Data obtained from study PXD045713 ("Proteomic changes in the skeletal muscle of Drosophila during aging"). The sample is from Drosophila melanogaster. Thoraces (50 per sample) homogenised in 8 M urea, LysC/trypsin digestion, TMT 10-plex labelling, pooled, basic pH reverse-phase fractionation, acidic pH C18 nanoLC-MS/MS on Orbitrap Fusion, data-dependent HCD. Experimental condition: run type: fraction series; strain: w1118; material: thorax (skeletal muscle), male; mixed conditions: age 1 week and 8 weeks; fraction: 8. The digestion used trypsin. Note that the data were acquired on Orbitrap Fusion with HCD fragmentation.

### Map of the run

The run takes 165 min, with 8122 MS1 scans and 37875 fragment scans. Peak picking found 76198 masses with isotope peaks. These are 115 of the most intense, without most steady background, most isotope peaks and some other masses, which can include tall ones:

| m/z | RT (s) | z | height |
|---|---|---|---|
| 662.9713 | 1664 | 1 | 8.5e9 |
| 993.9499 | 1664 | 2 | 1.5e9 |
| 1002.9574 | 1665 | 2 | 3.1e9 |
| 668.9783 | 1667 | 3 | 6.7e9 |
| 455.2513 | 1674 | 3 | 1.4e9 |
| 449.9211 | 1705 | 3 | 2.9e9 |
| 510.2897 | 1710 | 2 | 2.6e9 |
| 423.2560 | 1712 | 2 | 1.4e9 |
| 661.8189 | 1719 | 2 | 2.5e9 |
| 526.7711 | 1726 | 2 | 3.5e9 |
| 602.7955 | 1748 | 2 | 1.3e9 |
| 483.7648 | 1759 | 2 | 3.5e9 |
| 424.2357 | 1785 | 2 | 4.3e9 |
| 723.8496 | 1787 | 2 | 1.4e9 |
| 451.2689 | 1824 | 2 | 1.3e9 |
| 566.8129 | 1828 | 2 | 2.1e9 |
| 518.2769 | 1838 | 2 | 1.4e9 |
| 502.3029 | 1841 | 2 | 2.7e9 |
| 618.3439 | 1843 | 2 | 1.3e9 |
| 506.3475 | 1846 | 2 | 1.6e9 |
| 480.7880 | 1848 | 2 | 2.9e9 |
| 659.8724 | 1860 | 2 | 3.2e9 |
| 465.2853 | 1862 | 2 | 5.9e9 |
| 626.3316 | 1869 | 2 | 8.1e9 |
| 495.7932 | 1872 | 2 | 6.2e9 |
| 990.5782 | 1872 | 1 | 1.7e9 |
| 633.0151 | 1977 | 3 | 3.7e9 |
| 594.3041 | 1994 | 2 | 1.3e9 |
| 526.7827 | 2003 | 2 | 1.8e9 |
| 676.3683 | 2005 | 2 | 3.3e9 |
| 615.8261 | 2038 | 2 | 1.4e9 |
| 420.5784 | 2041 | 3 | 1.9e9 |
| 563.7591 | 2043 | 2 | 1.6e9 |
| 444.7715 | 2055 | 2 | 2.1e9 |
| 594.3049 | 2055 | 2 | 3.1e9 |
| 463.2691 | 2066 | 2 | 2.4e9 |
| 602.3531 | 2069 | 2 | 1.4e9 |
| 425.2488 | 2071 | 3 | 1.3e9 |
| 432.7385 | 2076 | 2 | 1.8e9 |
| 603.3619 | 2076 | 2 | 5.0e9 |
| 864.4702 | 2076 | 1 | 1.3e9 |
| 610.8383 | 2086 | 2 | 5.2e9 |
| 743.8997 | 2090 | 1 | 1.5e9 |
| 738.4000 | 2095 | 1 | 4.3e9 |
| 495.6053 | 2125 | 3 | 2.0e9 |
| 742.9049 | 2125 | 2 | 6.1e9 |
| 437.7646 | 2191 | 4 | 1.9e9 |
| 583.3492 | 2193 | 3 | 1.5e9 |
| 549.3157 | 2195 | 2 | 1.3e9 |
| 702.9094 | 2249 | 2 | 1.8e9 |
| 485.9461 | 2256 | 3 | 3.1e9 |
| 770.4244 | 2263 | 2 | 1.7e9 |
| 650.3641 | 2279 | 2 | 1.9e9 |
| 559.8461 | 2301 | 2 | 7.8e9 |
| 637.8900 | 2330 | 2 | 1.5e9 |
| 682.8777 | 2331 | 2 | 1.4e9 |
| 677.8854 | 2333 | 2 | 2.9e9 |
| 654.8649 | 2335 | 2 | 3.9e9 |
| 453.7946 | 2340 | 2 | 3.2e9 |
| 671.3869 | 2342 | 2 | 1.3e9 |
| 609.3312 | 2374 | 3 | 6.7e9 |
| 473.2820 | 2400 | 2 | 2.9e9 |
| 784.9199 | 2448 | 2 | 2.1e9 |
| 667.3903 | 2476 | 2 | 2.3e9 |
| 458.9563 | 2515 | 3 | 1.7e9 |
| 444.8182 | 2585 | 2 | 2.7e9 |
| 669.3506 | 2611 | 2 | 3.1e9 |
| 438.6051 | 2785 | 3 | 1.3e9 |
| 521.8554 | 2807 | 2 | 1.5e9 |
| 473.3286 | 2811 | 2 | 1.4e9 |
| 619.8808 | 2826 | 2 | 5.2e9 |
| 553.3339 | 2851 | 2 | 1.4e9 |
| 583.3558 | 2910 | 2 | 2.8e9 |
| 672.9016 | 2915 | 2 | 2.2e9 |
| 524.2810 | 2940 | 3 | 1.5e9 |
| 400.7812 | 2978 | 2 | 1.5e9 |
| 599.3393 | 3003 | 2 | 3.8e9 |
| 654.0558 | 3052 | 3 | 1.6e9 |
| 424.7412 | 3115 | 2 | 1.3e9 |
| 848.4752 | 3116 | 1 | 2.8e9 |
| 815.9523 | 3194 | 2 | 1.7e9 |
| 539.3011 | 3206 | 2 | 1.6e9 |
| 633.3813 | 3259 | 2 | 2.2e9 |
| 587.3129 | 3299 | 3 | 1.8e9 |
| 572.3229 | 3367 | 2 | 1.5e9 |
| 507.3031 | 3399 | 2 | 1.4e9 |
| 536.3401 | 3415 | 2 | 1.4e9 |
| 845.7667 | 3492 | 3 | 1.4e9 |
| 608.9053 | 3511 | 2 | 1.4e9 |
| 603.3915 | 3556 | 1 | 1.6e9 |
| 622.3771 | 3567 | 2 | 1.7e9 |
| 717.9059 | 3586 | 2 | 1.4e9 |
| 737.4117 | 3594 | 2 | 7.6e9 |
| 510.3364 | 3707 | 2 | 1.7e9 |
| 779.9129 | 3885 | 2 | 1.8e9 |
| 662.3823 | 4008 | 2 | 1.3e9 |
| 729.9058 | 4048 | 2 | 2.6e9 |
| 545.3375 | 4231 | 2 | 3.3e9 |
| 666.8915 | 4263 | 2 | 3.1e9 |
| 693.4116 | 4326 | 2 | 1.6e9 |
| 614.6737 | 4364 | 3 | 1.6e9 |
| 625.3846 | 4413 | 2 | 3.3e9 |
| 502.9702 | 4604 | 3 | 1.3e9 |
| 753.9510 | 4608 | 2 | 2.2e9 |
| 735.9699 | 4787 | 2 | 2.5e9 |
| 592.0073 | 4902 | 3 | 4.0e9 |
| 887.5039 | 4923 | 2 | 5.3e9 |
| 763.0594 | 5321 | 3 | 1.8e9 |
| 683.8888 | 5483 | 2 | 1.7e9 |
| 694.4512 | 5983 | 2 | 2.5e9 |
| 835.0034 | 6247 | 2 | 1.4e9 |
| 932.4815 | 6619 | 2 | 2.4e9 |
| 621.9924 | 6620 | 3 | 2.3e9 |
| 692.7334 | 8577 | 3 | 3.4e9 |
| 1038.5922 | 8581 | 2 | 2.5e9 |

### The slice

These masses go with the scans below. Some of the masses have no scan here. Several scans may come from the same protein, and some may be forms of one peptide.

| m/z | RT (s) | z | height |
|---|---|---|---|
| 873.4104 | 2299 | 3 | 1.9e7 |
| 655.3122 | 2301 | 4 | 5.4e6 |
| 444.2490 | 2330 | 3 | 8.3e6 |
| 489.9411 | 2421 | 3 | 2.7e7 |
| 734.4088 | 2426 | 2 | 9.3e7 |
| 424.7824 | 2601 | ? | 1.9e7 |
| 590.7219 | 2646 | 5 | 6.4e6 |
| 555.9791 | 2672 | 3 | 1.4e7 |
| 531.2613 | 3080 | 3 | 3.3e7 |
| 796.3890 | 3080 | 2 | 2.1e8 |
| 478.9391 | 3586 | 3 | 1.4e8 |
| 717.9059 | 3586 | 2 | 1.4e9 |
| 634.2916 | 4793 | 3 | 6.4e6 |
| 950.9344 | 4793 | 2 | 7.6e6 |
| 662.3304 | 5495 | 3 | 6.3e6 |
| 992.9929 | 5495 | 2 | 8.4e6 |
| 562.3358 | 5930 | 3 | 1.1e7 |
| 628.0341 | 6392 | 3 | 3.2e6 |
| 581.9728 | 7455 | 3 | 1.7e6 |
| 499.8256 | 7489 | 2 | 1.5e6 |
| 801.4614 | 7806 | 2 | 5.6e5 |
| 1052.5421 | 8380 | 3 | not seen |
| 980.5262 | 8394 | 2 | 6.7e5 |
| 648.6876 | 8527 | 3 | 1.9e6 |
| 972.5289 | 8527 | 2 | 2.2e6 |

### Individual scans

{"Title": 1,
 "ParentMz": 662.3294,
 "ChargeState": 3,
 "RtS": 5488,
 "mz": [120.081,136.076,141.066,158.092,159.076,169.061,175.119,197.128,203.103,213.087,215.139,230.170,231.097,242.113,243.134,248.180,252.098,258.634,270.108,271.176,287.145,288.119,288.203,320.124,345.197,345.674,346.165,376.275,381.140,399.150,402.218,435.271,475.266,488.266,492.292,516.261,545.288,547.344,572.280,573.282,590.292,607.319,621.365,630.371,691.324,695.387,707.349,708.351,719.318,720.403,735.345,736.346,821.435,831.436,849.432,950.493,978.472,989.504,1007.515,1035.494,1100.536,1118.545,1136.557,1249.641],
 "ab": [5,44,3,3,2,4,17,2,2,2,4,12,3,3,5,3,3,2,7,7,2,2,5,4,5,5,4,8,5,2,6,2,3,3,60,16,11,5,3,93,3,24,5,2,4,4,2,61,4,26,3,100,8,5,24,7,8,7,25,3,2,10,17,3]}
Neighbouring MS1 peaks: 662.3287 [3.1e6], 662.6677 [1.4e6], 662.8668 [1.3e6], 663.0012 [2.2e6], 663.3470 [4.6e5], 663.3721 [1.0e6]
Rank 1: [+229.1629]-DGNGYIEGTELDGFLR (prob. 99%)
Source protein: Calbindin-32 (Cbp53E, P41044)
Peak identities: 736.346 b5+, 573.282 b4+, 708.351 a5+, 492.292 y4+, 136.076 Y immonium, 720.403 y6+, 1007.515 y9+, 849.432 b6+, 607.319 y5+, 175.119 y1+, 516.261 b3+, 230.170 cleaved tag, 545.288 a4+, 821.435 a6+, 978.472 b7+, 271.176 y2-NH3+, 270.108 int(EGT-H2O), 950.493 y8+, 989.504 y9-H2O+, 402.218 b2+, 120.081 F immonium, 345.197 b1+, 288.203 y2+, 243.134 int(IE), 215.139 int(IE-CO), 320.124 int(DGF), 719.318 b5-NH3+, 488.266 a3+, 1035.494 b8+, 141.066 int(GT-H2O), 158.092 y1-NH3+, 231.097 int(TE), 590.292 y5-NH3+, 1249.641 y11+, 475.266 y4-NH3+, 159.076 int(GT), 435.271 y3+, 288.119 int(EGT), 203.103 int(TE-CO), 213.087 int(TE-H2O)

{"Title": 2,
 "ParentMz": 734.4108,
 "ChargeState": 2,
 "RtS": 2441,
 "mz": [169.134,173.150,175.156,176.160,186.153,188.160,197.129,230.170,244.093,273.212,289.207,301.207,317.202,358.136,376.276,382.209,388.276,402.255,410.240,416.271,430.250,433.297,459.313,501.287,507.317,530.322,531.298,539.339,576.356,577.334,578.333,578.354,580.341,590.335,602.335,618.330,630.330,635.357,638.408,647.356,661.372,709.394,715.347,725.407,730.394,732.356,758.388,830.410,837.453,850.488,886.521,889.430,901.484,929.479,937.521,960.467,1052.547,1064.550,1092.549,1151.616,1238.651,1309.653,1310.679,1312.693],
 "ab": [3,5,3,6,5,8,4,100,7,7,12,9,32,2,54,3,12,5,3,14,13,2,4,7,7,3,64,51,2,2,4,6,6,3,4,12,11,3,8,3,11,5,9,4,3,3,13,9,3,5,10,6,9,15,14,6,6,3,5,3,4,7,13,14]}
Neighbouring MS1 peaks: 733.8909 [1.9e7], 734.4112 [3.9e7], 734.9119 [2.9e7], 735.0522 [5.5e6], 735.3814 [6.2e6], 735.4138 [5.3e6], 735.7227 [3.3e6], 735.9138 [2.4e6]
Rank 1: [+229.1629]-SVDSDPVYK[+229.1629] (prob. 99%)
Source protein: Maltase A1 (Mal-A1, P07190)
Peak identities: 230.170 cleaved tag, 531.298 b3+, 376.276 y1+, 539.339 y2+, 317.202 b1+, 929.479 b7+, 416.271 b2+, 937.521 y6+, 388.276 a2+, 289.207 a1+, 618.330 b4+, 715.347 b5-H2O+, 830.410 b6+, 901.484 a7+, 638.408 y3+, 1052.547 y7+, 1092.549 b8+, 850.488 y5+, 197.129 int(PV), 725.407 parent-H2O++, 1064.550 a8+, 1151.616 y8+, 590.335 a4+, 169.134 int(PV-CO)
Probable second peptide in the scan: [+229.1629]-AEAEQMAMK[+229.1629] [z=2] - 430.250 b2+, 501.287 b3+, 507.317 y2+, 578.354 y3+, 630.330 b4+, 709.394 y4+, 758.388 b5+, 837.453 y5+, 889.430 b6+, 960.467 b7+

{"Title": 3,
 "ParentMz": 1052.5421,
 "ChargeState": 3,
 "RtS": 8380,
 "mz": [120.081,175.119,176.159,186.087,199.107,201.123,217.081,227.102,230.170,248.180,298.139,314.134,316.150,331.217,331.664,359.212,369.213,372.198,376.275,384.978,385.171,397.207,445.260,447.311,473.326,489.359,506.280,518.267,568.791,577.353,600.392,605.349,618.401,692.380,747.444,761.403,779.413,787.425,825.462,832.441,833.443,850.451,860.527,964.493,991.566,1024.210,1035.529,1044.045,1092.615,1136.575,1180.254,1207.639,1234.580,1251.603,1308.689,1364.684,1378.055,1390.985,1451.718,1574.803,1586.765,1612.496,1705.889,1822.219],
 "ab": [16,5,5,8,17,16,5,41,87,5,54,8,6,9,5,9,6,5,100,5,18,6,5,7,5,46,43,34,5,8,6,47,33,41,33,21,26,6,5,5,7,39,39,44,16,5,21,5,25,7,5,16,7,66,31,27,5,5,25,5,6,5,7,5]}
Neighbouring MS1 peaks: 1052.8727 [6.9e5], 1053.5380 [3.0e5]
Rank 1: [+229.1629]-EFVSSANATDISPEAVTDTMLEELK[+229.1629] (prob. 99%)
Source protein: Calbindin-32 (Cbp53E, P41044)
Peak identities: 376.275 y1+, 230.170 cleaved tag, 1251.603 b10+, 298.139 int(PEA), 605.349 b3+, 489.359 y2+, 964.493 b7+, 506.280 b2+, 227.102 int(PE), 692.380 b4+, 850.451 b6+, 860.527 y5+, 618.401 y3+, 747.444 y4+, 1308.689 y9+, 1364.684 b11+, 779.413 b5+, 1451.718 b12+, 1092.615 y7+, 761.403 b5-H2O+, 1035.529 b8+, 385.171 int(SPEA), 199.107 int(PE-CO), 201.123 int(IS), 1207.639 y8+, 991.566 y6+, 120.081 F immonium, 359.212 b1+, 331.217 a1+, 186.087 int(AN), 314.134 int(SPE), 577.353 a3+, 1234.580 b10-NH3+, 1136.575 b9+, 600.392 y3-H2O+, 397.207 int(PEAV), 316.150 int(DIS), 832.441 b6-H2O+, 217.081 int(TD)

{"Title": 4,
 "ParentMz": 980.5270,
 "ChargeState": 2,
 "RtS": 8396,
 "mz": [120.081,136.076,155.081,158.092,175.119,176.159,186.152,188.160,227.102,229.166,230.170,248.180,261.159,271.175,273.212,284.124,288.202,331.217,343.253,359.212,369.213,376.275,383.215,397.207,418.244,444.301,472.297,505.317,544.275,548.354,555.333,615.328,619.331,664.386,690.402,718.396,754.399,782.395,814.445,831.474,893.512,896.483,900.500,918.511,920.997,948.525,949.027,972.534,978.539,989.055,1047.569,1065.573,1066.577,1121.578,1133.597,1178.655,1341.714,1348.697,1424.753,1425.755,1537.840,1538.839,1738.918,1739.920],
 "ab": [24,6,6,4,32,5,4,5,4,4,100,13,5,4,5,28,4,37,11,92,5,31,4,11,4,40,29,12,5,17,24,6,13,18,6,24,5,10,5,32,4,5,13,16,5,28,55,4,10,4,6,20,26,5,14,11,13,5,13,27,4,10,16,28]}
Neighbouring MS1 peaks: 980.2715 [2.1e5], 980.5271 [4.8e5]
Rank 1: [+229.1629]-EIM[+15.9949]YISFPGEIFLR (prob. 99%)
Source protein: Amino acid transporter (Eaat1, A0A6H2EJK0)
Peak identities: 230.170 cleaved tag, 359.212 b1+, 949.027 parent-CH4SO++ iso1, 444.301 a2+, 331.217 a1+, 831.474 y7+, 175.119 y1+, 472.297 b2+, 284.124 int(PGE), 948.525 parent-CH4SO++, 1066.577 y9+ iso1, 555.333 b3-CH4SO+, 718.396 b4-CH4SO+, 120.081 F immonium, 1065.573 y9+, 548.354 y4+, 918.511 b6-CH4SO+, 1424.753 y12-CH4SO+, 1341.714 y11+, 619.331 b3+, 397.207 int(PGEI), 1178.655 y10+, 978.539 y8+, 782.395 b4+, 1047.569 y9-H2O+, 136.076 Y immonium, 814.445 y7-NH3+, 754.399 a4+, 1348.697 b10-CH4SO+, 544.275 int(PGEIF), 271.175 y2-NH3+, 418.244 y3-NH3+, 1537.840 y13-CH4SO+, 158.092 y1-NH3+, 288.202 y2+

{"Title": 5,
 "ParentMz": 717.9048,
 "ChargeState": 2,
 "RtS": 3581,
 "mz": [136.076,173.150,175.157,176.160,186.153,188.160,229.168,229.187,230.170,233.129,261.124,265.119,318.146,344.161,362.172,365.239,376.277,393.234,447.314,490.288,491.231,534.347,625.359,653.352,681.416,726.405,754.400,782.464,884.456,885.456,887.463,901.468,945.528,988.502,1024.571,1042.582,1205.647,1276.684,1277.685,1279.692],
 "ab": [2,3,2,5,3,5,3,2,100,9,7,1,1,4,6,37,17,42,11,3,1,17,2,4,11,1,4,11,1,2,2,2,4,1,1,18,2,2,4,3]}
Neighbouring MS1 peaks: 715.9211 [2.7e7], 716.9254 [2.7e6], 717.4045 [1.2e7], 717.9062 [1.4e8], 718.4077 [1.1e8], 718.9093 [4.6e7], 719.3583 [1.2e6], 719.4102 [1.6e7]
Rank 1: [+229.1629]-YPYTFSAK[+229.1629] (prob. 99%)
Source protein: Reduction of Rh1, isoform A (roh, Q0E8X7)
Peak identities: 230.170 cleaved tag, 393.234 b1+, 365.239 a1+, 1042.582 y7+, 534.347 y3+, 376.277 y1+, 681.416 y4+, 447.314 y2+, 782.464 y5+, 233.129 int(PY-CO), 261.124 int(PY), 362.172 int(PYT), 344.161 int(PYT-H2O), 653.352 b3+, 754.400 b4+, 945.528 y6+, 490.288 b2+, 625.359 a3+, 901.468 b5+, 136.076 Y immonium, 1024.571 y7-H2O+, 988.502 b6+, 726.405 a4+, 265.119 int(YT)

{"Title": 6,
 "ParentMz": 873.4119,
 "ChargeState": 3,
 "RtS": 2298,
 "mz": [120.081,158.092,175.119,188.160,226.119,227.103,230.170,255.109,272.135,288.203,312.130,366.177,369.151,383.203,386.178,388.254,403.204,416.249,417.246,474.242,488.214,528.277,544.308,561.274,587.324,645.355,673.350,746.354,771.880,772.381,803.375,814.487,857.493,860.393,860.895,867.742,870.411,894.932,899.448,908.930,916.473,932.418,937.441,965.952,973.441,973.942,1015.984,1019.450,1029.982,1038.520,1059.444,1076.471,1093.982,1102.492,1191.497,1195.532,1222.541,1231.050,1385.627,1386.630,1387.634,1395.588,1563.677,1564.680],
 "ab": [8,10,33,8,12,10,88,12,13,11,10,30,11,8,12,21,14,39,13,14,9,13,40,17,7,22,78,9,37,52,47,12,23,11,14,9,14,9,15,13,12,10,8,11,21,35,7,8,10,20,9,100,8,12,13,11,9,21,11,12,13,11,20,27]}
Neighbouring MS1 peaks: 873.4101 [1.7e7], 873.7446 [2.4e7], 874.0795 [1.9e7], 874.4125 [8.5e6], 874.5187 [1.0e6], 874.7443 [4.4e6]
Rank 1: [+229.1629]-WQEPERPAGFDGSEGGQSAGGNR (prob. 99%)
Source protein: ATP-dependent RNA helicase bel (bel, Q9VHP0)
Peak identities: 1076.471 y12+, 230.170 cleaved tag, 673.350 b3+, 772.381 b11++ iso1, 803.375 y9+, 544.308 b2+, 416.249 b1+, 771.880 b11++, 973.942 y20++ iso1, 175.119 y1+, 1564.680 y17+ iso1, 645.355 a3+, 388.254 a1+, 973.441 y20++, 1038.520 b6-NH3+, 1563.677 y17+, 561.274 y6+, 899.448 b5+, 860.895 y18++ iso1, 474.242 y5+, 403.204 y4+, 1191.497 y13+, 272.135 y2-NH3+, 528.277 b6++, 386.178 y4-NH3+, 226.119 int(PAG), 1395.588 y15+, 860.393 y18++, 227.103 int(EP), 158.092 y1-NH3+, 932.418 y10+, 488.214 int(PAGFD), 746.354 y8+, 1059.444 y12-NH3+, 867.742 parent-NH3+++, 1019.450 y11+, 383.203 int(PER), 120.081 F immonium

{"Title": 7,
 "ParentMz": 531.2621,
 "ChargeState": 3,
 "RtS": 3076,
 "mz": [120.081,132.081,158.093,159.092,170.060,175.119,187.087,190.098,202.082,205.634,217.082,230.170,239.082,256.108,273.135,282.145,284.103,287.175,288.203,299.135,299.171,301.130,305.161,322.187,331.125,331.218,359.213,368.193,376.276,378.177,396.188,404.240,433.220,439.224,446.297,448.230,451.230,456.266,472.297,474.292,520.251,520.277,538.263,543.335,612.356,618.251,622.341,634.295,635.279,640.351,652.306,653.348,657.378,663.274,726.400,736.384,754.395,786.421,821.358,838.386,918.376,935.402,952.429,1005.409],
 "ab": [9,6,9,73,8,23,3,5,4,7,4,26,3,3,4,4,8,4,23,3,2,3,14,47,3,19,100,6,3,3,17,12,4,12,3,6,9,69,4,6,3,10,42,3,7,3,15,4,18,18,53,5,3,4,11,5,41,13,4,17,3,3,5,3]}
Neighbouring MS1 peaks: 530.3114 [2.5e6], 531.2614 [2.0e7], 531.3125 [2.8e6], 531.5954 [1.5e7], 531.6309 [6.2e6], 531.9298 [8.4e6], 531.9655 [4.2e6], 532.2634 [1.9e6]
Rank 1: [+229.1629]-EPPSNWNSEFR (prob. 99%)
Source protein: Maltase A1 (Mal-A1, P07190)
Peak identities: 359.213 b1+, 159.092 W immonium, 456.266 b2+, 652.306 y5+, 322.187 y2+, 538.263 y4+, 754.395 b5+, 230.170 cleaved tag, 175.119 y1+, 331.218 a1+, 640.351 b4+, 635.279 y5-NH3+, 838.386 y6+, 396.188 int(PPSN), 622.341 b4-H2O+, 305.161 y2-NH3+, 726.400 a5+, 158.093 y1-NH3+, 120.081 F immonium, 451.230 y3+, 612.356 a4+, 736.384 b5-H2O+, 952.429 y7+, 202.082 int(SN), 821.358 y6-NH3+, 217.082 int(SE), 634.295 y5-H2O+, 282.145 int(PPS), 433.220 y3-H2O+, 273.135 int(NW-CO), 331.125 int(NSE), 299.135 int(PSN), 935.402 y7-NH3+, 520.251 y4-H2O+, 301.130 int(NW)

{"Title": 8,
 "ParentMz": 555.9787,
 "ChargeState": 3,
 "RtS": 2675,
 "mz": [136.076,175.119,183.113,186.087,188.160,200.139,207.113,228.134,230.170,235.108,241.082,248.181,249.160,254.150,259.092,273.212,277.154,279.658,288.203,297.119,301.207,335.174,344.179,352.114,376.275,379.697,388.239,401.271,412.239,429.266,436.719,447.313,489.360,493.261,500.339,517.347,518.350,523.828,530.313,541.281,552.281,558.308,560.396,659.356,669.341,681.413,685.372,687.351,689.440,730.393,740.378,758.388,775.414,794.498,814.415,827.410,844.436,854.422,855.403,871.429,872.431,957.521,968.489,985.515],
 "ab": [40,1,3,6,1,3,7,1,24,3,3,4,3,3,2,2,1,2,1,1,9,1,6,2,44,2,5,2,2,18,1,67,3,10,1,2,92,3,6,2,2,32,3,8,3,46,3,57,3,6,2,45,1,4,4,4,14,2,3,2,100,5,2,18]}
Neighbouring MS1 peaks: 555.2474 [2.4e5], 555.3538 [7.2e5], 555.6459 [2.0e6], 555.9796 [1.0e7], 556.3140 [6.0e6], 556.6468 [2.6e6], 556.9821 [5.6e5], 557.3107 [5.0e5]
Rank 1: [+229.1629]-AQEEANLYAAK[+229.1629] (prob. 99%)
Source protein: Homeobox protein extradenticle (exd, P40427)
Peak identities: 872.431 b6+, 518.350 y3+, 447.313 y2+, 687.351 b4+, 681.413 y4+, 758.388 b5+, 376.275 y1+, 136.076 Y immonium, 558.308 b3+, 230.170 cleaved tag, 429.266 b2+, 985.515 b7+, 844.436 a6+, 301.207 b1+, 659.356 a4+, 207.113 int(YA-CO), 730.393 a5+, 186.087 int(AN), 530.313 a3+, 957.521 a7+, 794.498 y5+, 200.139 int(NL-CO), 249.160 int(LY-CO), 235.108 int(YA), 855.403 b6-NH3+, 669.341 b4-H2O+, 241.082 int(EE-H2O), 740.378 b5-H2O+, 273.212 a1+, 412.239 b2-NH3+, 854.422 b6-H2O+, 401.271 a2+, 968.489 b7-NH3+, 541.281 b3-NH3+, 259.092 int(EE), 228.134 int(NL), 500.339 y3-H2O+, 277.154 int(LY)

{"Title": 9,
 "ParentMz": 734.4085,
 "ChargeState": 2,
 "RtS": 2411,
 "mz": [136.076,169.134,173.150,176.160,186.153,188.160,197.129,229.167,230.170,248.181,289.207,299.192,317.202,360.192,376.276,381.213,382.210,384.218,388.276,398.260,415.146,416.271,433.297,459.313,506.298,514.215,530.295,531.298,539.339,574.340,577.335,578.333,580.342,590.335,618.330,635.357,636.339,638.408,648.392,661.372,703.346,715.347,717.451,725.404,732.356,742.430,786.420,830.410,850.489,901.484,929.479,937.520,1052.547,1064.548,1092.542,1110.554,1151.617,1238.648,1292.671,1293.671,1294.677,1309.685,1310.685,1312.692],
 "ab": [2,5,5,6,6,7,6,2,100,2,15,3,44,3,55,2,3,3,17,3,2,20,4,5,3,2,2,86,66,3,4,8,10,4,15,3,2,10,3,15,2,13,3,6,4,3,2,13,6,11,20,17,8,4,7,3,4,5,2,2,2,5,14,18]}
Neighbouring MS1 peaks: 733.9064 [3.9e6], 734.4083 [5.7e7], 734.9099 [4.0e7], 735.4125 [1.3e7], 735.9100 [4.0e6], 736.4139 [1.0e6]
Same precursor as scan 2. Shared peaks include that scan's b8+, y1+, y2+, y3+, y5+, y6+, y7+ and y8+.
Rank 1: [+229.1629]-SVDSDPVYK[+229.1629] (prob. 99%)
Source protein: Maltase A1 (Mal-A1, P07190)
Peak identities: 230.170 cleaved tag, 531.298 b3+, 539.339 y2+, 376.276 y1+, 317.202 b1+, 416.271 b2+, 929.479 b7+, 937.520 y6+, 388.276 a2+, 289.207 a1+, 618.330 b4+, 715.347 b5-H2O+, 830.410 b6+, 901.484 a7+, 638.408 y3+, 1052.547 y7+, 1092.542 b8+, 850.489 y5+, 725.404 parent-H2O++, 197.129 int(PV), 169.134 int(PV-CO), 1064.548 a8+, 1151.617 y8+, 590.335 a4+, 717.451 y4-H2O+, 398.260 b2-H2O+, 360.192 int(PVY), 136.076 Y immonium, 415.146 int(DSDP)

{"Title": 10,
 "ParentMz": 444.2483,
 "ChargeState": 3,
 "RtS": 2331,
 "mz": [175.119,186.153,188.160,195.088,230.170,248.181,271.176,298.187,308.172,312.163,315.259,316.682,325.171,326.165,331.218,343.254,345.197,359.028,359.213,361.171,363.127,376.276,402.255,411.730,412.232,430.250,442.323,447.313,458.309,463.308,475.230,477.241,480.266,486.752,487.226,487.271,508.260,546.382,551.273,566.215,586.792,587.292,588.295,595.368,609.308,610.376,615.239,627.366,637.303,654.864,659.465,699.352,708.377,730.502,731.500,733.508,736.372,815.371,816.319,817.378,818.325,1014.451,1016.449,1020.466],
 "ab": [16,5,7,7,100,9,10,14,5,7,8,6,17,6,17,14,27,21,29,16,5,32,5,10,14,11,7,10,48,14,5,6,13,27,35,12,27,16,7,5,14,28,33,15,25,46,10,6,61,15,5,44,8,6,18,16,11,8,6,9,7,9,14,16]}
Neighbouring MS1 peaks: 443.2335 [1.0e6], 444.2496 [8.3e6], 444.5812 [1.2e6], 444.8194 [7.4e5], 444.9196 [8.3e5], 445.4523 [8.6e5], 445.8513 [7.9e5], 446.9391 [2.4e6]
Rank 1: [+229.1629]-DYEVHGIIR (prob. 99%)
Source protein: GDP-mannose 4,6 dehydratase (Gmd, Q9VMW9)
Peak identities: 230.170 cleaved tag, 637.303 b3+, 458.309 y4+, 508.260 b2+, 345.197 b1+, 609.308 a3+, 175.119 y1+, 595.368 y5+, 298.187 y5++, 480.266 a2+, 736.372 b4+, 271.176 y2-NH3+, 708.377 a4+, 308.172 int(HGI)

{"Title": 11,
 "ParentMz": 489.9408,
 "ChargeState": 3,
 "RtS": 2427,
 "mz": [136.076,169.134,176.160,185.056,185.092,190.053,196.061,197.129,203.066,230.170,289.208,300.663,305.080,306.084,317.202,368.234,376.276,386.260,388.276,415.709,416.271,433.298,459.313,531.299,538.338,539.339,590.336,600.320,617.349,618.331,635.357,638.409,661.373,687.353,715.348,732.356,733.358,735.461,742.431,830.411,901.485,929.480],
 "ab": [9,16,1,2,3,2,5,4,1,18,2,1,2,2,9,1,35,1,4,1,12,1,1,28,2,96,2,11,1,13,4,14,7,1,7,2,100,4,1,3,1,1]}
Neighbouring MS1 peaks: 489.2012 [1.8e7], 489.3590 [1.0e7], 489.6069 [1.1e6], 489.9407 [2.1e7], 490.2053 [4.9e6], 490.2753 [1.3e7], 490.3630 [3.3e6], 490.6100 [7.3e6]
The same neutral mass as scan 9, in a different charge state and at about the same time. Recurring here: scan 9's b2+, b3+, b4+, b6+, b7+, y1+, y2+ and y3+.
Rank 1: [+229.1629]-SVDSDPVYK[+229.1629] (prob. 99%)
Source protein: Maltase A1 (Mal-A1, P07190)
Peak identities: 733.358 b5+, 539.339 y2+, 376.276 y1+, 531.299 b3+, 230.170 cleaved tag, 169.134 int(PV-CO), 638.409 y3+, 618.331 b4+, 416.271 b2+, 600.320 b4-H2O+, 136.076 Y immonium, 317.202 b1+, 715.348 b5-H2O+, 735.461 y4+, 197.129 int(PV), 388.276 a2+, 830.411 b6+, 289.208 a1+, 590.336 a4+, 185.056 int(DS-H2O), 203.066 int(DS), 368.234 y4++, 929.480 b7+, 901.485 a7+

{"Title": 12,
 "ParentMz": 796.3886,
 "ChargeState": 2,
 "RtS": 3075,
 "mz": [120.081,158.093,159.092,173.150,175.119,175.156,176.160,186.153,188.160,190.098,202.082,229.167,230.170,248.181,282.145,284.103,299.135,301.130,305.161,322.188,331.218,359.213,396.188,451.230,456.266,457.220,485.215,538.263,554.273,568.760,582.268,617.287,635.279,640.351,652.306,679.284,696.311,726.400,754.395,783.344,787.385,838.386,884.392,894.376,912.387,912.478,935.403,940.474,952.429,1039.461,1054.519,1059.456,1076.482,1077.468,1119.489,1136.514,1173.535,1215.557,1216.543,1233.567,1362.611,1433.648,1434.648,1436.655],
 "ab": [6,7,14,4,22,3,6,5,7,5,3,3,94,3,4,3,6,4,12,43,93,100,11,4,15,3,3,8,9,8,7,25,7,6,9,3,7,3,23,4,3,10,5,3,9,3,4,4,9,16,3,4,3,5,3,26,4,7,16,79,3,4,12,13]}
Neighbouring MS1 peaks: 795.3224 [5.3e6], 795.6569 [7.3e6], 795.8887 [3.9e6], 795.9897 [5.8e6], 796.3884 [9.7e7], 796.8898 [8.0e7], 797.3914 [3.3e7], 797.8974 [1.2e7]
Same neutral mass as scan 7, in a different charge state and at about the same time. Shared peaks include that scan's b5+, y1+, y2+, y3+, y4+, y5+, y6+ and y7+.
Rank 1: [+229.1629]-EPPSNWNSEFR (prob. 99%)
Source protein: Maltase A1 (Mal-A1, P07190)
Peak identities: 359.213 b1+, 230.170 cleaved tag, 331.218 a1+, 1233.567 y10+, 322.188 y2+, 1136.514 y9+, 617.287 y10++, 754.395 b5+, 175.119 y1+, 1216.543 y10-NH3+, 1039.461 y8+, 456.266 b2+, 159.092 W immonium, 305.161 y2-NH3+, 396.188 int(PPSN), 838.386 y6+, 652.306 y5+, 952.429 y7+, 538.263 y4+, 568.760 y9++, 696.311 int(PPSNWN), 158.093 y1-NH3+, 1215.557 y10-H2O+, 582.268 int(PPSNW), 635.279 y5-NH3+, 120.081 F immonium, 640.351 b4+, 299.135 int(PSN), 935.403 y7-NH3+, 301.130 int(NW), 940.474 b6+, 282.145 int(PPS), 451.230 y3+, 912.478 a6+, 787.385 parent-H2O++, 1054.519 b7+, 485.215 int(PSNW), 1119.489 y9-NH3+, 202.082 int(SN), 726.400 a5+

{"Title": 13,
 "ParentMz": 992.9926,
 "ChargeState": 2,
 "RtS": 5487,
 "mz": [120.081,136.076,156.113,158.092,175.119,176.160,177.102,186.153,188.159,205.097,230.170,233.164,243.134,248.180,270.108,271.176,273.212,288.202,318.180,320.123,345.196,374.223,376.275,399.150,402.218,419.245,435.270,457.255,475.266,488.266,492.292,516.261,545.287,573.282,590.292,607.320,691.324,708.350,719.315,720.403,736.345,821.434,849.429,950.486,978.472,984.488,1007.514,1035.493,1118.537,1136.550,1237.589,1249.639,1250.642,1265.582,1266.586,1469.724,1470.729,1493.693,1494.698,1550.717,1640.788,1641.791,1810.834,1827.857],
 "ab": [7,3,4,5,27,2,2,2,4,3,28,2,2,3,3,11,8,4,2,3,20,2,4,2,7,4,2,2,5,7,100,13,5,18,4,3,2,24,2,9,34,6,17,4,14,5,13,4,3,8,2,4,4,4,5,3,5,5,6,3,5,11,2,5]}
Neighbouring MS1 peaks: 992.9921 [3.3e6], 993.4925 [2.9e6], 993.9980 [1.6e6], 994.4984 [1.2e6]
The same neutral mass as scan 1, in a different charge state and at about the same time. Shared peaks include scan 1's y2+, y3+, y4+, y5+, y6+, y8+, y9+ and y11+.
Rank 1: [+229.1629]-DGNGYIEGTELDGFLR (prob. 99%)
Source protein: Calbindin-32 (Cbp53E, P41044)
Peak identities: 492.292 y4+, 736.345 b5+, 230.170 cleaved tag, 175.119 y1+, 708.350 a5+, 345.196 b1+, 573.282 b4+, 849.429 b6+, 978.472 b7+, 1007.514 y9+, 516.261 b3+, 271.176 y2-NH3+, 720.403 y6+, 1136.550 b9+, 488.266 a3+, 120.081 F immonium, 402.218 b2+, 1494.698 b12+ iso1, 821.434 a6+, 1640.788 y15+, 158.092 y1-NH3+, 545.287 a4+, 1266.586 b10+ iso1, 1493.693 b12+, 475.266 y4-NH3+, 1470.729 y13+ iso1, 984.488 parent-NH3++, 1265.582 b10+, 1250.642 y11+ iso1, 1035.493 b8+, 1249.639 y11+, 590.292 y5-NH3+, 288.202 y2+, 950.486 y8+, 607.320 y5+, 1469.724 y13+, 136.076 Y immonium, 205.097 int(GF), 320.123 int(DGF), 1550.717 b13+, 1118.537 b9-H2O+, 719.315 b5-NH3+, 177.102 int(GF-CO), 435.270 y3+, 243.134 int(IE), 1237.589 a10+, 374.223 a2+, 318.180 int(GFL)

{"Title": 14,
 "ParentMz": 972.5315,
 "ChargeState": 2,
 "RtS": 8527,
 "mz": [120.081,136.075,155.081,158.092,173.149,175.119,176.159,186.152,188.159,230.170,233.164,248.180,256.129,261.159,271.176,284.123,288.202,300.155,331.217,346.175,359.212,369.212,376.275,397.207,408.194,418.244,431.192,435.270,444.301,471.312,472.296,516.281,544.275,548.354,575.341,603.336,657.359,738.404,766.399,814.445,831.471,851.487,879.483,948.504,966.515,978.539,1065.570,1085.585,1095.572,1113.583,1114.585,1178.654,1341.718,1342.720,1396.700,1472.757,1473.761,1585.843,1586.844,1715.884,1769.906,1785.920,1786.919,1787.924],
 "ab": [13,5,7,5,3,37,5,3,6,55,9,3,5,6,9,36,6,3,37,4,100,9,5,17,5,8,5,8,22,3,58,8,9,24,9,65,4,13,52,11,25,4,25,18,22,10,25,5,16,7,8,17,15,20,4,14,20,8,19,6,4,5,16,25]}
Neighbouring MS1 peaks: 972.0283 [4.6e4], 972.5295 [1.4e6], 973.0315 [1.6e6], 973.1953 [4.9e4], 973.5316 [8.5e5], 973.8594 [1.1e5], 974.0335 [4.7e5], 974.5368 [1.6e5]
Against scan 4, the neutral mass is about 15.99 Da lighter. Recurring here: that scan's y1+, y2+, y4+, y7+, y8+, y9+, y10+ and y11+. Shifted by that mass: that scan's b3+ to 603.336, b4+ to 766.399.
Rank 1: [+229.1629]-EIMYISFPGEIFLR (prob. 99%)
Source protein: Amino acid transporter (Eaat1, A0A6H2EJK0)
Peak identities: 359.212 b1+, 603.336 b3+, 472.296 b2+, 230.170 cleaved tag, 766.399 b4+, 175.119 y1+, 331.217 a1+, 284.123 int(PGE), 831.471 y7+, 879.483 b5+, 1065.570 y9+, 548.354 y4+, 966.515 b6+, 444.301 a2+, 1473.761 y12+ iso1, 1342.720 y11+ iso1, 948.504 b6-H2O+, 1178.654 y10+, 397.207 int(PGEI), 1095.572 b7-H2O+, 1341.718 y11+, 1472.757 y12+, 738.404 a4+, 120.081 F immonium, 814.445 y7-NH3+, 978.539 y8+, 271.176 y2-NH3+, 544.275 int(PGEIF), 233.164 int(IF-CO), 575.341 a3+, 1585.843 y13+, 1114.585 b7+ iso1, 418.244 y3-NH3+, 435.270 y3+, 155.081 int(PG), 1113.583 b7+, 261.159 int(IF), 288.202 y2+, 136.075 Y immonium, 1085.585 a7+, 431.192 int(FPGE), 158.092 y1-NH3+, 408.194 int(IMY), 1396.700 b10+, 851.487 a5+, 657.359 int(PGEIFL), 300.155 int(GEI)

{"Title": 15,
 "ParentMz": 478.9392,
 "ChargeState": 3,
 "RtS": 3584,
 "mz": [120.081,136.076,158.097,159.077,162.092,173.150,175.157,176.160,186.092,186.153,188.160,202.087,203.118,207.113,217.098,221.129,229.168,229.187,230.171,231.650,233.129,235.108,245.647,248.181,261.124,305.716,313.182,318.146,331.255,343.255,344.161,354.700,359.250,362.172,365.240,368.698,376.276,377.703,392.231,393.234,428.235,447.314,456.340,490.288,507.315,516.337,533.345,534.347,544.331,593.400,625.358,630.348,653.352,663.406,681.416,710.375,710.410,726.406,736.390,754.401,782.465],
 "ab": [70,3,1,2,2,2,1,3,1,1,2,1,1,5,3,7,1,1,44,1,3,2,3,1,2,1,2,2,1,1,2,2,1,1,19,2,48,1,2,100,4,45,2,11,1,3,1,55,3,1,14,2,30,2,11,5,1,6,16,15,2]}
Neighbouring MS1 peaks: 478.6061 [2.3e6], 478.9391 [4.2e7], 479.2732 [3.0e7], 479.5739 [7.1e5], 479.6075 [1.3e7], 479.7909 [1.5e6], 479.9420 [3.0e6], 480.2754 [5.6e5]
Same neutral mass as scan 5, in a different charge state and at about the same time. Recurring here: scan 5's b2+, b3+, b4+, y1+, y2+, y3+, y4+ and y5+.
Rank 1: [+229.1629]-YPYTFSAK[+229.1629] (prob. 99%)
Source protein: Reduction of Rh1, isoform A (roh, Q0E8X7)
Peak identities: 393.234 b1+, 120.081 F immonium, 534.347 y3+, 376.276 y1+, 447.314 y2+, 230.171 cleaved tag, 653.352 b3+, 365.240 a1+, 736.390 b4-H2O+, 754.401 b4+, 625.358 a3+, 490.288 b2+, 681.416 y4+, 726.406 a4+, 207.113 int(FS-CO), 516.337 y3-H2O+, 233.129 int(PY-CO), 217.098 int(FS-H2O), 136.076 Y immonium, 261.124 int(PY), 663.406 y4-H2O+, 344.161 int(PYT-H2O), 235.108 int(FS), 159.077 int(SA), 782.465 y5+, 359.250 y1-NH3+, 362.172 int(PYT)

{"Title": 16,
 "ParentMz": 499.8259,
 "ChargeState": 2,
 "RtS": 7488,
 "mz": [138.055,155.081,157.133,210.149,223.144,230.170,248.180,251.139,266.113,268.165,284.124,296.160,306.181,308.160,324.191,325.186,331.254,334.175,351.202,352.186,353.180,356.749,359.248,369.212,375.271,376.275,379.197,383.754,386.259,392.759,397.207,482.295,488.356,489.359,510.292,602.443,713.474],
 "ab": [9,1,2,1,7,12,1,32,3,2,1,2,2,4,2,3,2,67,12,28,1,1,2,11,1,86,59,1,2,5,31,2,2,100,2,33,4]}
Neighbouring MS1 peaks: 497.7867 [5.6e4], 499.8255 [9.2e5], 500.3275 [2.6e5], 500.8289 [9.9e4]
Rank 1: [+42.0106]-PIGSIIK[+229.1629] (prob. 30%) or another sequence or form (prob. 70%)
Source protein: RH44902p (TBC1D16, Q8SY79), if the peptide is right
Peak identities: 489.359 y2+, 376.275 y1+, 379.197 b4-H2O+, 602.443 y3+, 397.207 b4+, 230.170 cleaved tag, 369.212 a4+, 510.292 b5+, 359.248 y1-NH3+, 482.295 a5+

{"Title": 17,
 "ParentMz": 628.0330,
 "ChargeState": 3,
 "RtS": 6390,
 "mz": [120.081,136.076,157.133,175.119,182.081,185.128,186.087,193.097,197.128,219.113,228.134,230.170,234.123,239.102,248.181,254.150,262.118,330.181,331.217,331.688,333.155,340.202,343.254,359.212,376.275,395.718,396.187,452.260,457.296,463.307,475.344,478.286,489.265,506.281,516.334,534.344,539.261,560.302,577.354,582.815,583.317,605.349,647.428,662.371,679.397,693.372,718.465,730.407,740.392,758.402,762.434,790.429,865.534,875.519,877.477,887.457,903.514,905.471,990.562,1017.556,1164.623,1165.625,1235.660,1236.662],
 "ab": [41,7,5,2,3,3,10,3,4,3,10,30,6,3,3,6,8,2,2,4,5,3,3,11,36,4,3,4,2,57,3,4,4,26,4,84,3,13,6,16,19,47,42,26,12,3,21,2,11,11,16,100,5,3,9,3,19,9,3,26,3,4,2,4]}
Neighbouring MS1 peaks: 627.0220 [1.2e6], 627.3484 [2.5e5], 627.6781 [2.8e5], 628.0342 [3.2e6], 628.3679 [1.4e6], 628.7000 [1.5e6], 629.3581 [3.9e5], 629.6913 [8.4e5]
Rank 1: [+229.1629]-EFVGQINFAIASK[+229.1629] (prob. 99%)
Source protein: Protein disulfide-isomerase (Q9TWZ1)
Peak identities: 790.429 b5+, 534.344 y3+, 463.307 y2+, 605.349 b3+, 647.428 y4+, 120.081 F immonium, 376.275 y1+, 230.170 cleaved tag, 506.281 b2+, 662.371 b4+, 1017.556 b7+, 718.465 y5+, 903.514 b6+, 762.434 a5+, 359.212 b1+, 228.134 int(IN), 186.087 int(GQ), 262.118 int(NF), 234.123 int(NF-CO), 577.354 a3+, 865.534 y6+, 157.133 int(AI-CO), 333.155 int(NFA), 516.334 y3-H2O+, 478.286 a2+, 875.519 a6+, 185.128 int(AI), 219.113 int(FA), 1164.623 b8+, 331.217 a1+, 1235.660 b9+

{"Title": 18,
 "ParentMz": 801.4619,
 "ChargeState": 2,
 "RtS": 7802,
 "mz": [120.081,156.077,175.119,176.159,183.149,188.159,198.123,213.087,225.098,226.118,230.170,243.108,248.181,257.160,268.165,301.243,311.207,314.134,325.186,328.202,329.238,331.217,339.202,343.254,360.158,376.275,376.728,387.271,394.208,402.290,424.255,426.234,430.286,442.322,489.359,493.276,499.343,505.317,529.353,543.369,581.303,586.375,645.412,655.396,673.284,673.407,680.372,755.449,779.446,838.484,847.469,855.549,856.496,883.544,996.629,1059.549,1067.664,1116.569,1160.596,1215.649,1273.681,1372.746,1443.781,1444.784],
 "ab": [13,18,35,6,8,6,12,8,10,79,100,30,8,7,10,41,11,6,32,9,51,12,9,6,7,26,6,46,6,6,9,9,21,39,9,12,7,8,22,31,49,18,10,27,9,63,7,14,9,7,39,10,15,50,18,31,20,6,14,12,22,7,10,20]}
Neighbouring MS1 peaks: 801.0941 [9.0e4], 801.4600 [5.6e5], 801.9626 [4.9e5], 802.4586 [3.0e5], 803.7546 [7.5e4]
Rank 1: [+229.1629]-VLTPDTLMDLVR (prob. 99%)
Source protein: Amino acid transporter (Eaat1, A0A6H2EJK0)
Peak identities: 230.170 cleaved tag, 329.238 b1+, 387.271 y3+, 301.243 a1+, 847.469 y7+, 442.322 b2+, 175.119 y1+, 543.369 b3+, 1059.549 y9+, 1273.681 y11+, 856.496 b6+, 1160.596 y10+, 755.449 b5+, 1215.649 b9+, 673.284 int(PDTLMD), 257.160 y2-NH3+, 360.158 int(LMD), 838.484 b6-H2O+, 314.134 int(TPD)

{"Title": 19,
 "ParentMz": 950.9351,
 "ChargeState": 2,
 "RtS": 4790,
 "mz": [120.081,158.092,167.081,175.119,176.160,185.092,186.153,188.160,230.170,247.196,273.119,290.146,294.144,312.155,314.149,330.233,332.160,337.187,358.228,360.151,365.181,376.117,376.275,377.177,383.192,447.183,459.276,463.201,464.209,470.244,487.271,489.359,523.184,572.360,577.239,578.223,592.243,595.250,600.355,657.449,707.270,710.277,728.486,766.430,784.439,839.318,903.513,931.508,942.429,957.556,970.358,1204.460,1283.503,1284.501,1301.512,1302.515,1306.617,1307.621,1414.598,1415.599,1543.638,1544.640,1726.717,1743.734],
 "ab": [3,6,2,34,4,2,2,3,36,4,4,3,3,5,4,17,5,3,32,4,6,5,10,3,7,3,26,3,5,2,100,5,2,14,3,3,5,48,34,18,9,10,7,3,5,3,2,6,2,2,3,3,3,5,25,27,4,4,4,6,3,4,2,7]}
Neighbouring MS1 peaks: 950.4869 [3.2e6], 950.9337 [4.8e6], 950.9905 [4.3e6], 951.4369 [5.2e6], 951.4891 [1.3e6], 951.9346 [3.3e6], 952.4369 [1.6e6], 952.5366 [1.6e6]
Rank 1: [+229.1629]-QEIPSFMEDMSSDR (prob. 99%)
Source protein: ATP-dependent RNA helicase bel (bel, Q9VHP0)
Peak identities: 487.271 b2+, 595.250 y5+, 230.170 cleaved tag, 175.119 y1+, 600.355 b3+, 358.228 b1+, 1302.515 y11+ iso1, 459.276 a2+, 1301.512 y11+, 330.233 a1+, 572.360 a3+, 710.277 y6+, 707.270 int(PSFMED), 931.508 b6+, 1415.599 y12+ iso1, 158.092 y1-NH3+, 784.439 b5+, 376.117 int(MED), 332.160 int(PSF), 592.243 int(PSFME), 464.209 y4+, 1284.501 y11-H2O+ iso1, 1307.621 b9+ iso1, 273.119 y2-NH3+, 1544.640 y13+ iso1, 314.149 int(PSF-H2O), 1306.617 b9+, 1414.598 y12+, 360.151 y3-NH3+, 377.177 y3+, 577.239 y5-H2O+, 1204.460 y10+, 120.081 F immonium, 290.146 y2+, 578.223 y5-NH3+, 970.358 y8+, 839.318 y7+, 766.430 b5-H2O+, 1543.638 y13+, 1283.503 y11-H2O+, 447.183 y4-NH3+, 463.201 int(PSFM), 523.184 int(FMED), 903.513 a6+, 185.092 int(PS), 942.429 parent-NH3++, 167.081 int(PS-H2O), 470.244 b2-NH3+

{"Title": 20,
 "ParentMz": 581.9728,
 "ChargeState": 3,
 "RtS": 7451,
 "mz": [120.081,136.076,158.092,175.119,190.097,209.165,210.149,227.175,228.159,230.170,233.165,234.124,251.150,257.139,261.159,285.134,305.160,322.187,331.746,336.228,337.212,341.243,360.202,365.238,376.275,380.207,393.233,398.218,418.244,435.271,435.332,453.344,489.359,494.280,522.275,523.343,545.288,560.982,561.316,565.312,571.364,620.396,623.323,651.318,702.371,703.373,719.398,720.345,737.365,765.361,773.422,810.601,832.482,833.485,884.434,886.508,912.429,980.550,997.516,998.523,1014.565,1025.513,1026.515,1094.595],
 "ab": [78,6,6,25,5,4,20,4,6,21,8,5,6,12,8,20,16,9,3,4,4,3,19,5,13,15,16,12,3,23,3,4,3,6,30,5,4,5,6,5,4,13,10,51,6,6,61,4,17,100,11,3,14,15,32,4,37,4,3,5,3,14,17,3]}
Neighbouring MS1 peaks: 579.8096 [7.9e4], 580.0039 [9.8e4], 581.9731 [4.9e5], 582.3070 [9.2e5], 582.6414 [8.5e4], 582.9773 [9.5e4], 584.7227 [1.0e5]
Rank 1: [+229.1629]-YEENFLHFLFR (prob. 99%)
Source protein: E3 ubiquitin-protein ligase listerin (Ltn1, Q9VW09)
Peak identities: 765.361 b4+, 120.081 F immonium, 719.398 y5+, 651.318 b3+, 912.429 b5+, 884.434 a5+, 522.275 b2+, 175.119 y1+, 435.271 y3+, 230.170 cleaved tag, 285.134 int(HF), 360.202 y5++, 737.365 a4+, 1026.515 b6+ iso1, 305.160 y2-NH3+, 393.233 b1+, 1025.513 b6+, 832.482 y6+, 398.218 int(FLH), 257.139 int(HF-CO), 623.323 a3+, 322.187 y2+, 261.159 int(FL), 233.165 int(FL-CO), 494.280 a2+, 136.076 Y immonium, 251.150 int(LH), 702.371 y5-NH3+, 158.092 y1-NH3+, 565.312 y4-NH3+, 365.238 a1+, 545.288 int(FLHF), 418.244 y3-NH3+, 997.516 a6+

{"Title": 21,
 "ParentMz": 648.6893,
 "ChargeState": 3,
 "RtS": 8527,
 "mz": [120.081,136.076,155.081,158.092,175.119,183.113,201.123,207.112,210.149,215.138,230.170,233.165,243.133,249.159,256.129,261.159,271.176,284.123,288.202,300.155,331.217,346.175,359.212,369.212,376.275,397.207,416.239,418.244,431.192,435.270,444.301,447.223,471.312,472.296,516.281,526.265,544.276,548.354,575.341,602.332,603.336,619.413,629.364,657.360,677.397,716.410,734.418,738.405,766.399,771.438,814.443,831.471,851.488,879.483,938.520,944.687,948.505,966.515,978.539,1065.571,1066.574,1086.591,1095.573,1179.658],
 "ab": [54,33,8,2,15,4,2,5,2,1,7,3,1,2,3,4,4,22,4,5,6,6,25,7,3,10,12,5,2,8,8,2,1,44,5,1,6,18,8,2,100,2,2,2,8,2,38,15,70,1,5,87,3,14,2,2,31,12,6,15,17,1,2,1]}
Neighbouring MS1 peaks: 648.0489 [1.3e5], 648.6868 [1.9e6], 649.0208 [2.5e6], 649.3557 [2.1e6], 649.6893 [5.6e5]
The same neutral mass as scan 14, at another charge and at about the same time. Shared peaks include scan 14's b6+, y1+, y2+, y3+, y4+, y7+, y8+ and y9+.
Rank 1: [+229.1629]-EIMYISFPGEIFLR (prob. 99%)
Source protein: Amino acid transporter (Eaat1, A0A6H2EJK0)
Peak identities: 603.336 b3+, 831.471 y7+, 766.399 b4+, 120.081 F immonium, 472.296 b2+, 734.418 y6+, 136.076 Y immonium, 948.505 b6-H2O+, 359.212 b1+, 284.123 int(PGE), 548.354 y4+, 1066.574 y9+ iso1, 175.119 y1+, 1065.571 y9+, 738.405 a4+, 879.483 b5+, 966.515 b6+, 416.239 y7++, 397.207 int(PGEI), 575.341 a3+, 155.081 int(PG), 435.270 y3+, 677.397 y5+, 444.301 a2+, 230.170 cleaved tag, 978.539 y8+, 331.217 a1+, 544.276 int(PGEIF), 814.443 y7-NH3+, 418.244 y3-NH3+, 300.155 int(GEI), 271.176 y2-NH3+, 261.159 int(IF), 288.202 y2+, 183.113 int(IS-H2O), 233.165 int(IF-CO), 851.488 a5+, 158.092 y1-NH3+, 431.192 int(FPGE), 657.360 int(PGEIFL), 201.123 int(IS), 447.223 int(GEIF), 1095.573 b7-H2O+, 938.520 a6+, 716.410 y6-H2O+, 215.138 int(EI-CO), 243.133 int(EI)

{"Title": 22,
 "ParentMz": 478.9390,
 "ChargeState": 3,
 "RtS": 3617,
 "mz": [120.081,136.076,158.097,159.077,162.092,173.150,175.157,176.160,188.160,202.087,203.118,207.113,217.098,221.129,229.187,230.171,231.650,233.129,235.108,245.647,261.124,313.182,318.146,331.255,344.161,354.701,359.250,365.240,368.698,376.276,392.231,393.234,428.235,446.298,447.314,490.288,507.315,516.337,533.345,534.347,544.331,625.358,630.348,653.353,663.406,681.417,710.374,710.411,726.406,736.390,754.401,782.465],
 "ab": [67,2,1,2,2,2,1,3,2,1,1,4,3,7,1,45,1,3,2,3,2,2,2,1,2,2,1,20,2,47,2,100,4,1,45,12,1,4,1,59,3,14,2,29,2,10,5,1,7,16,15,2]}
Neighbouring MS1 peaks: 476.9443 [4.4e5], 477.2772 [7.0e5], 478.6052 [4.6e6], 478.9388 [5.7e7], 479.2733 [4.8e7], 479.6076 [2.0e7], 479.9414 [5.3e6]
The same neutral mass as scan 5, in a different charge state. Recurring here: scan 5's b2+, b3+, b4+, y1+, y2+, y3+, y4+ and y5+.
Rank 1: [+229.1629]-YPYTFSAK[+229.1629] (prob. 99%)
Source protein: Reduction of Rh1, isoform A (roh, Q0E8X7)
Peak identities: 393.234 b1+, 120.081 F immonium, 534.347 y3+, 376.276 y1+, 447.314 y2+, 230.171 cleaved tag, 653.353 b3+, 365.240 a1+, 736.390 b4-H2O+, 754.401 b4+, 625.358 a3+, 490.288 b2+, 681.417 y4+, 726.406 a4+, 207.113 int(FS-CO), 516.337 y3-H2O+, 233.129 int(PY-CO), 217.098 int(FS-H2O), 136.076 Y immonium, 261.124 int(PY), 235.108 int(FS), 663.406 y4-H2O+, 159.077 int(SA), 782.465 y5+, 359.250 y1-NH3+

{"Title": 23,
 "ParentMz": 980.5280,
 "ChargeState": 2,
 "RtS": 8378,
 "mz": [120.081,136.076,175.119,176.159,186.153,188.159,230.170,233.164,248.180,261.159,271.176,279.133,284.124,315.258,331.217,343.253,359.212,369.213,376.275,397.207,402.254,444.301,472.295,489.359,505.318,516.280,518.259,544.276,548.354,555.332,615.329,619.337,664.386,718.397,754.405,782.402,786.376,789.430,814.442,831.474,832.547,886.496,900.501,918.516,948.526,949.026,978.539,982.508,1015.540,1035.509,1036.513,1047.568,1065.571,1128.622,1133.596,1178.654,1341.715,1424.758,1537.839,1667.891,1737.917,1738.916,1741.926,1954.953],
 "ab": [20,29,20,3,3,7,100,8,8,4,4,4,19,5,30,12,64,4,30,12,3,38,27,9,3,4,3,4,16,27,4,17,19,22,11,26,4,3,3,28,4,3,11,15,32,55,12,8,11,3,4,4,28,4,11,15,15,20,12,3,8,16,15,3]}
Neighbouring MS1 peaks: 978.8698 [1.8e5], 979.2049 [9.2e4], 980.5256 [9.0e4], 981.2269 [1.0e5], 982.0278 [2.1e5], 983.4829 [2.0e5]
The same precursor as scan 4 and at about the same time. Recurring here: that scan's b2+, y1+, y4+, y7+, y8+, y9+, y10+ and y11+.
Rank 1: [+229.1629]-EIM[+15.9949]YISFPGEIFLR (prob. 99%)
Source protein: Amino acid transporter (Eaat1, A0A6H2EJK0)
Peak identities: 230.170 cleaved tag, 359.212 b1+, 949.026 parent-CH4SO++ iso1, 444.301 a2+, 948.526 parent-CH4SO++, 331.217 a1+, 136.076 Y immonium, 831.474 y7+, 1065.571 y9+, 555.332 b3-CH4SO+, 472.295 b2+, 718.397 b4-CH4SO+, 175.119 y1+, 120.081 F immonium, 1424.758 y12-CH4SO+, 284.124 int(PGE), 548.354 y4+, 918.516 b6-CH4SO+, 1178.654 y10+, 1341.715 y11+, 397.207 int(PGEI), 978.539 y8+, 1537.839 y13-CH4SO+, 233.164 int(IF-CO), 982.508 b6+, 544.276 int(PGEIF), 261.159 int(IF), 271.176 y2-NH3+, 1047.568 y9-H2O+, 814.442 y7-NH3+

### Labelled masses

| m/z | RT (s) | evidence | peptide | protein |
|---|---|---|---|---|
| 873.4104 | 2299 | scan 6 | [+229.1629]-WQEPERPAGFDGSEGGQSAGGNR | bel |
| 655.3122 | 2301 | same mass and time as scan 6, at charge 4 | [+229.1629]-WQEPERPAGFDGSEGGQSAGGNR | bel |
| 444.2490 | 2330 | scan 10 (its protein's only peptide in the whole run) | [+229.1629]-DYEVHGIIR | Gmd (rests on one peptide) |
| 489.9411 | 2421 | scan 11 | [+229.1629]-SVDSDPVYK[+229.1629] | Mal-A1 |
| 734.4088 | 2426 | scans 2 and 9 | [+229.1629]-SVDSDPVYK[+229.1629] | Mal-A1 |
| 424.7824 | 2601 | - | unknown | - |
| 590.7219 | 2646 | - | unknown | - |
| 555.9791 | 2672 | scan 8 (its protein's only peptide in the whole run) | [+229.1629]-AQEEANLYAAK[+229.1629] | exd (rests on one peptide) |
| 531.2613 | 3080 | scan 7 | [+229.1629]-EPPSNWNSEFR | Mal-A1 |
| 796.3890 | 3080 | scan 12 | [+229.1629]-EPPSNWNSEFR | Mal-A1 |
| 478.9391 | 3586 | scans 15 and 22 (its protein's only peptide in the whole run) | [+229.1629]-YPYTFSAK[+229.1629] | roh (rests on one peptide) |
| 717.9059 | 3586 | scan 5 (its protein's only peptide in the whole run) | [+229.1629]-YPYTFSAK[+229.1629] | roh (rests on one peptide) |
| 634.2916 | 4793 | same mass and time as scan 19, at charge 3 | [+229.1629]-QEIPSFMEDMSSDR | bel |
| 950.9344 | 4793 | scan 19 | [+229.1629]-QEIPSFMEDMSSDR | bel |
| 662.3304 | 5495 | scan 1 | [+229.1629]-DGNGYIEGTELDGFLR | Cbp53E |
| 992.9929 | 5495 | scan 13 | [+229.1629]-DGNGYIEGTELDGFLR | Cbp53E |
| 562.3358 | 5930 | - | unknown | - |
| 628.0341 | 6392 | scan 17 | [+229.1629]-EFVGQINFAIASK[+229.1629] | Protein disulfide-isomerase (Q9TWZ1) |
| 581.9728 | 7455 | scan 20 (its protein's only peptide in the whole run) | [+229.1629]-YEENFLHFLFR | Ltn1 (rests on one peptide) |
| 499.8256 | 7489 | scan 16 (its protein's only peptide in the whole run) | [+42.0106]-PIGSIIK[+229.1629] (only a guess) | TBC1D16, if the peptide is right (rests on one peptide) |
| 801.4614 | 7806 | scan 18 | [+229.1629]-VLTPDTLMDLVR | Eaat1 |
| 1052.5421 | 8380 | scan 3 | [+229.1629]-EFVSSANATDISPEAVTDTMLEELK[+229.1629] | Cbp53E |
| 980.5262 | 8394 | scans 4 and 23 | [+229.1629]-EIM[+15.9949]YISFPGEIFLR | Eaat1 |
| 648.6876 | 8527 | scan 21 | [+229.1629]-EIMYISFPGEIFLR | Eaat1 |
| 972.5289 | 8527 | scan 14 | [+229.1629]-EIMYISFPGEIFLR | Eaat1 |

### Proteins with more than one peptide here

- Scans 1, 3 and 13: 2 peptides of Calbindin-32 (Cbp53E, P41044). These scans cover residues 50-90 of its 310 residues.
- Scans 2, 7, 9, 11 and 12: 2 peptides of Maltase A1 (Mal-A1, P07190). These scans cover residues 131-139 and 157-167 of its 577 residues.
- Scans 4, 14, 18, 21 and 23: 2 peptides of Amino acid transporter (Eaat1, A0A6H2EJK0). These scans cover residues 49-62 and 139-150 of its 523 residues.
- Scans 6 and 19: 2 peptides of ATP-dependent RNA helicase bel (bel, Q9VHP0). These scans cover residues 202-224 and 683-696 of its 798 residues.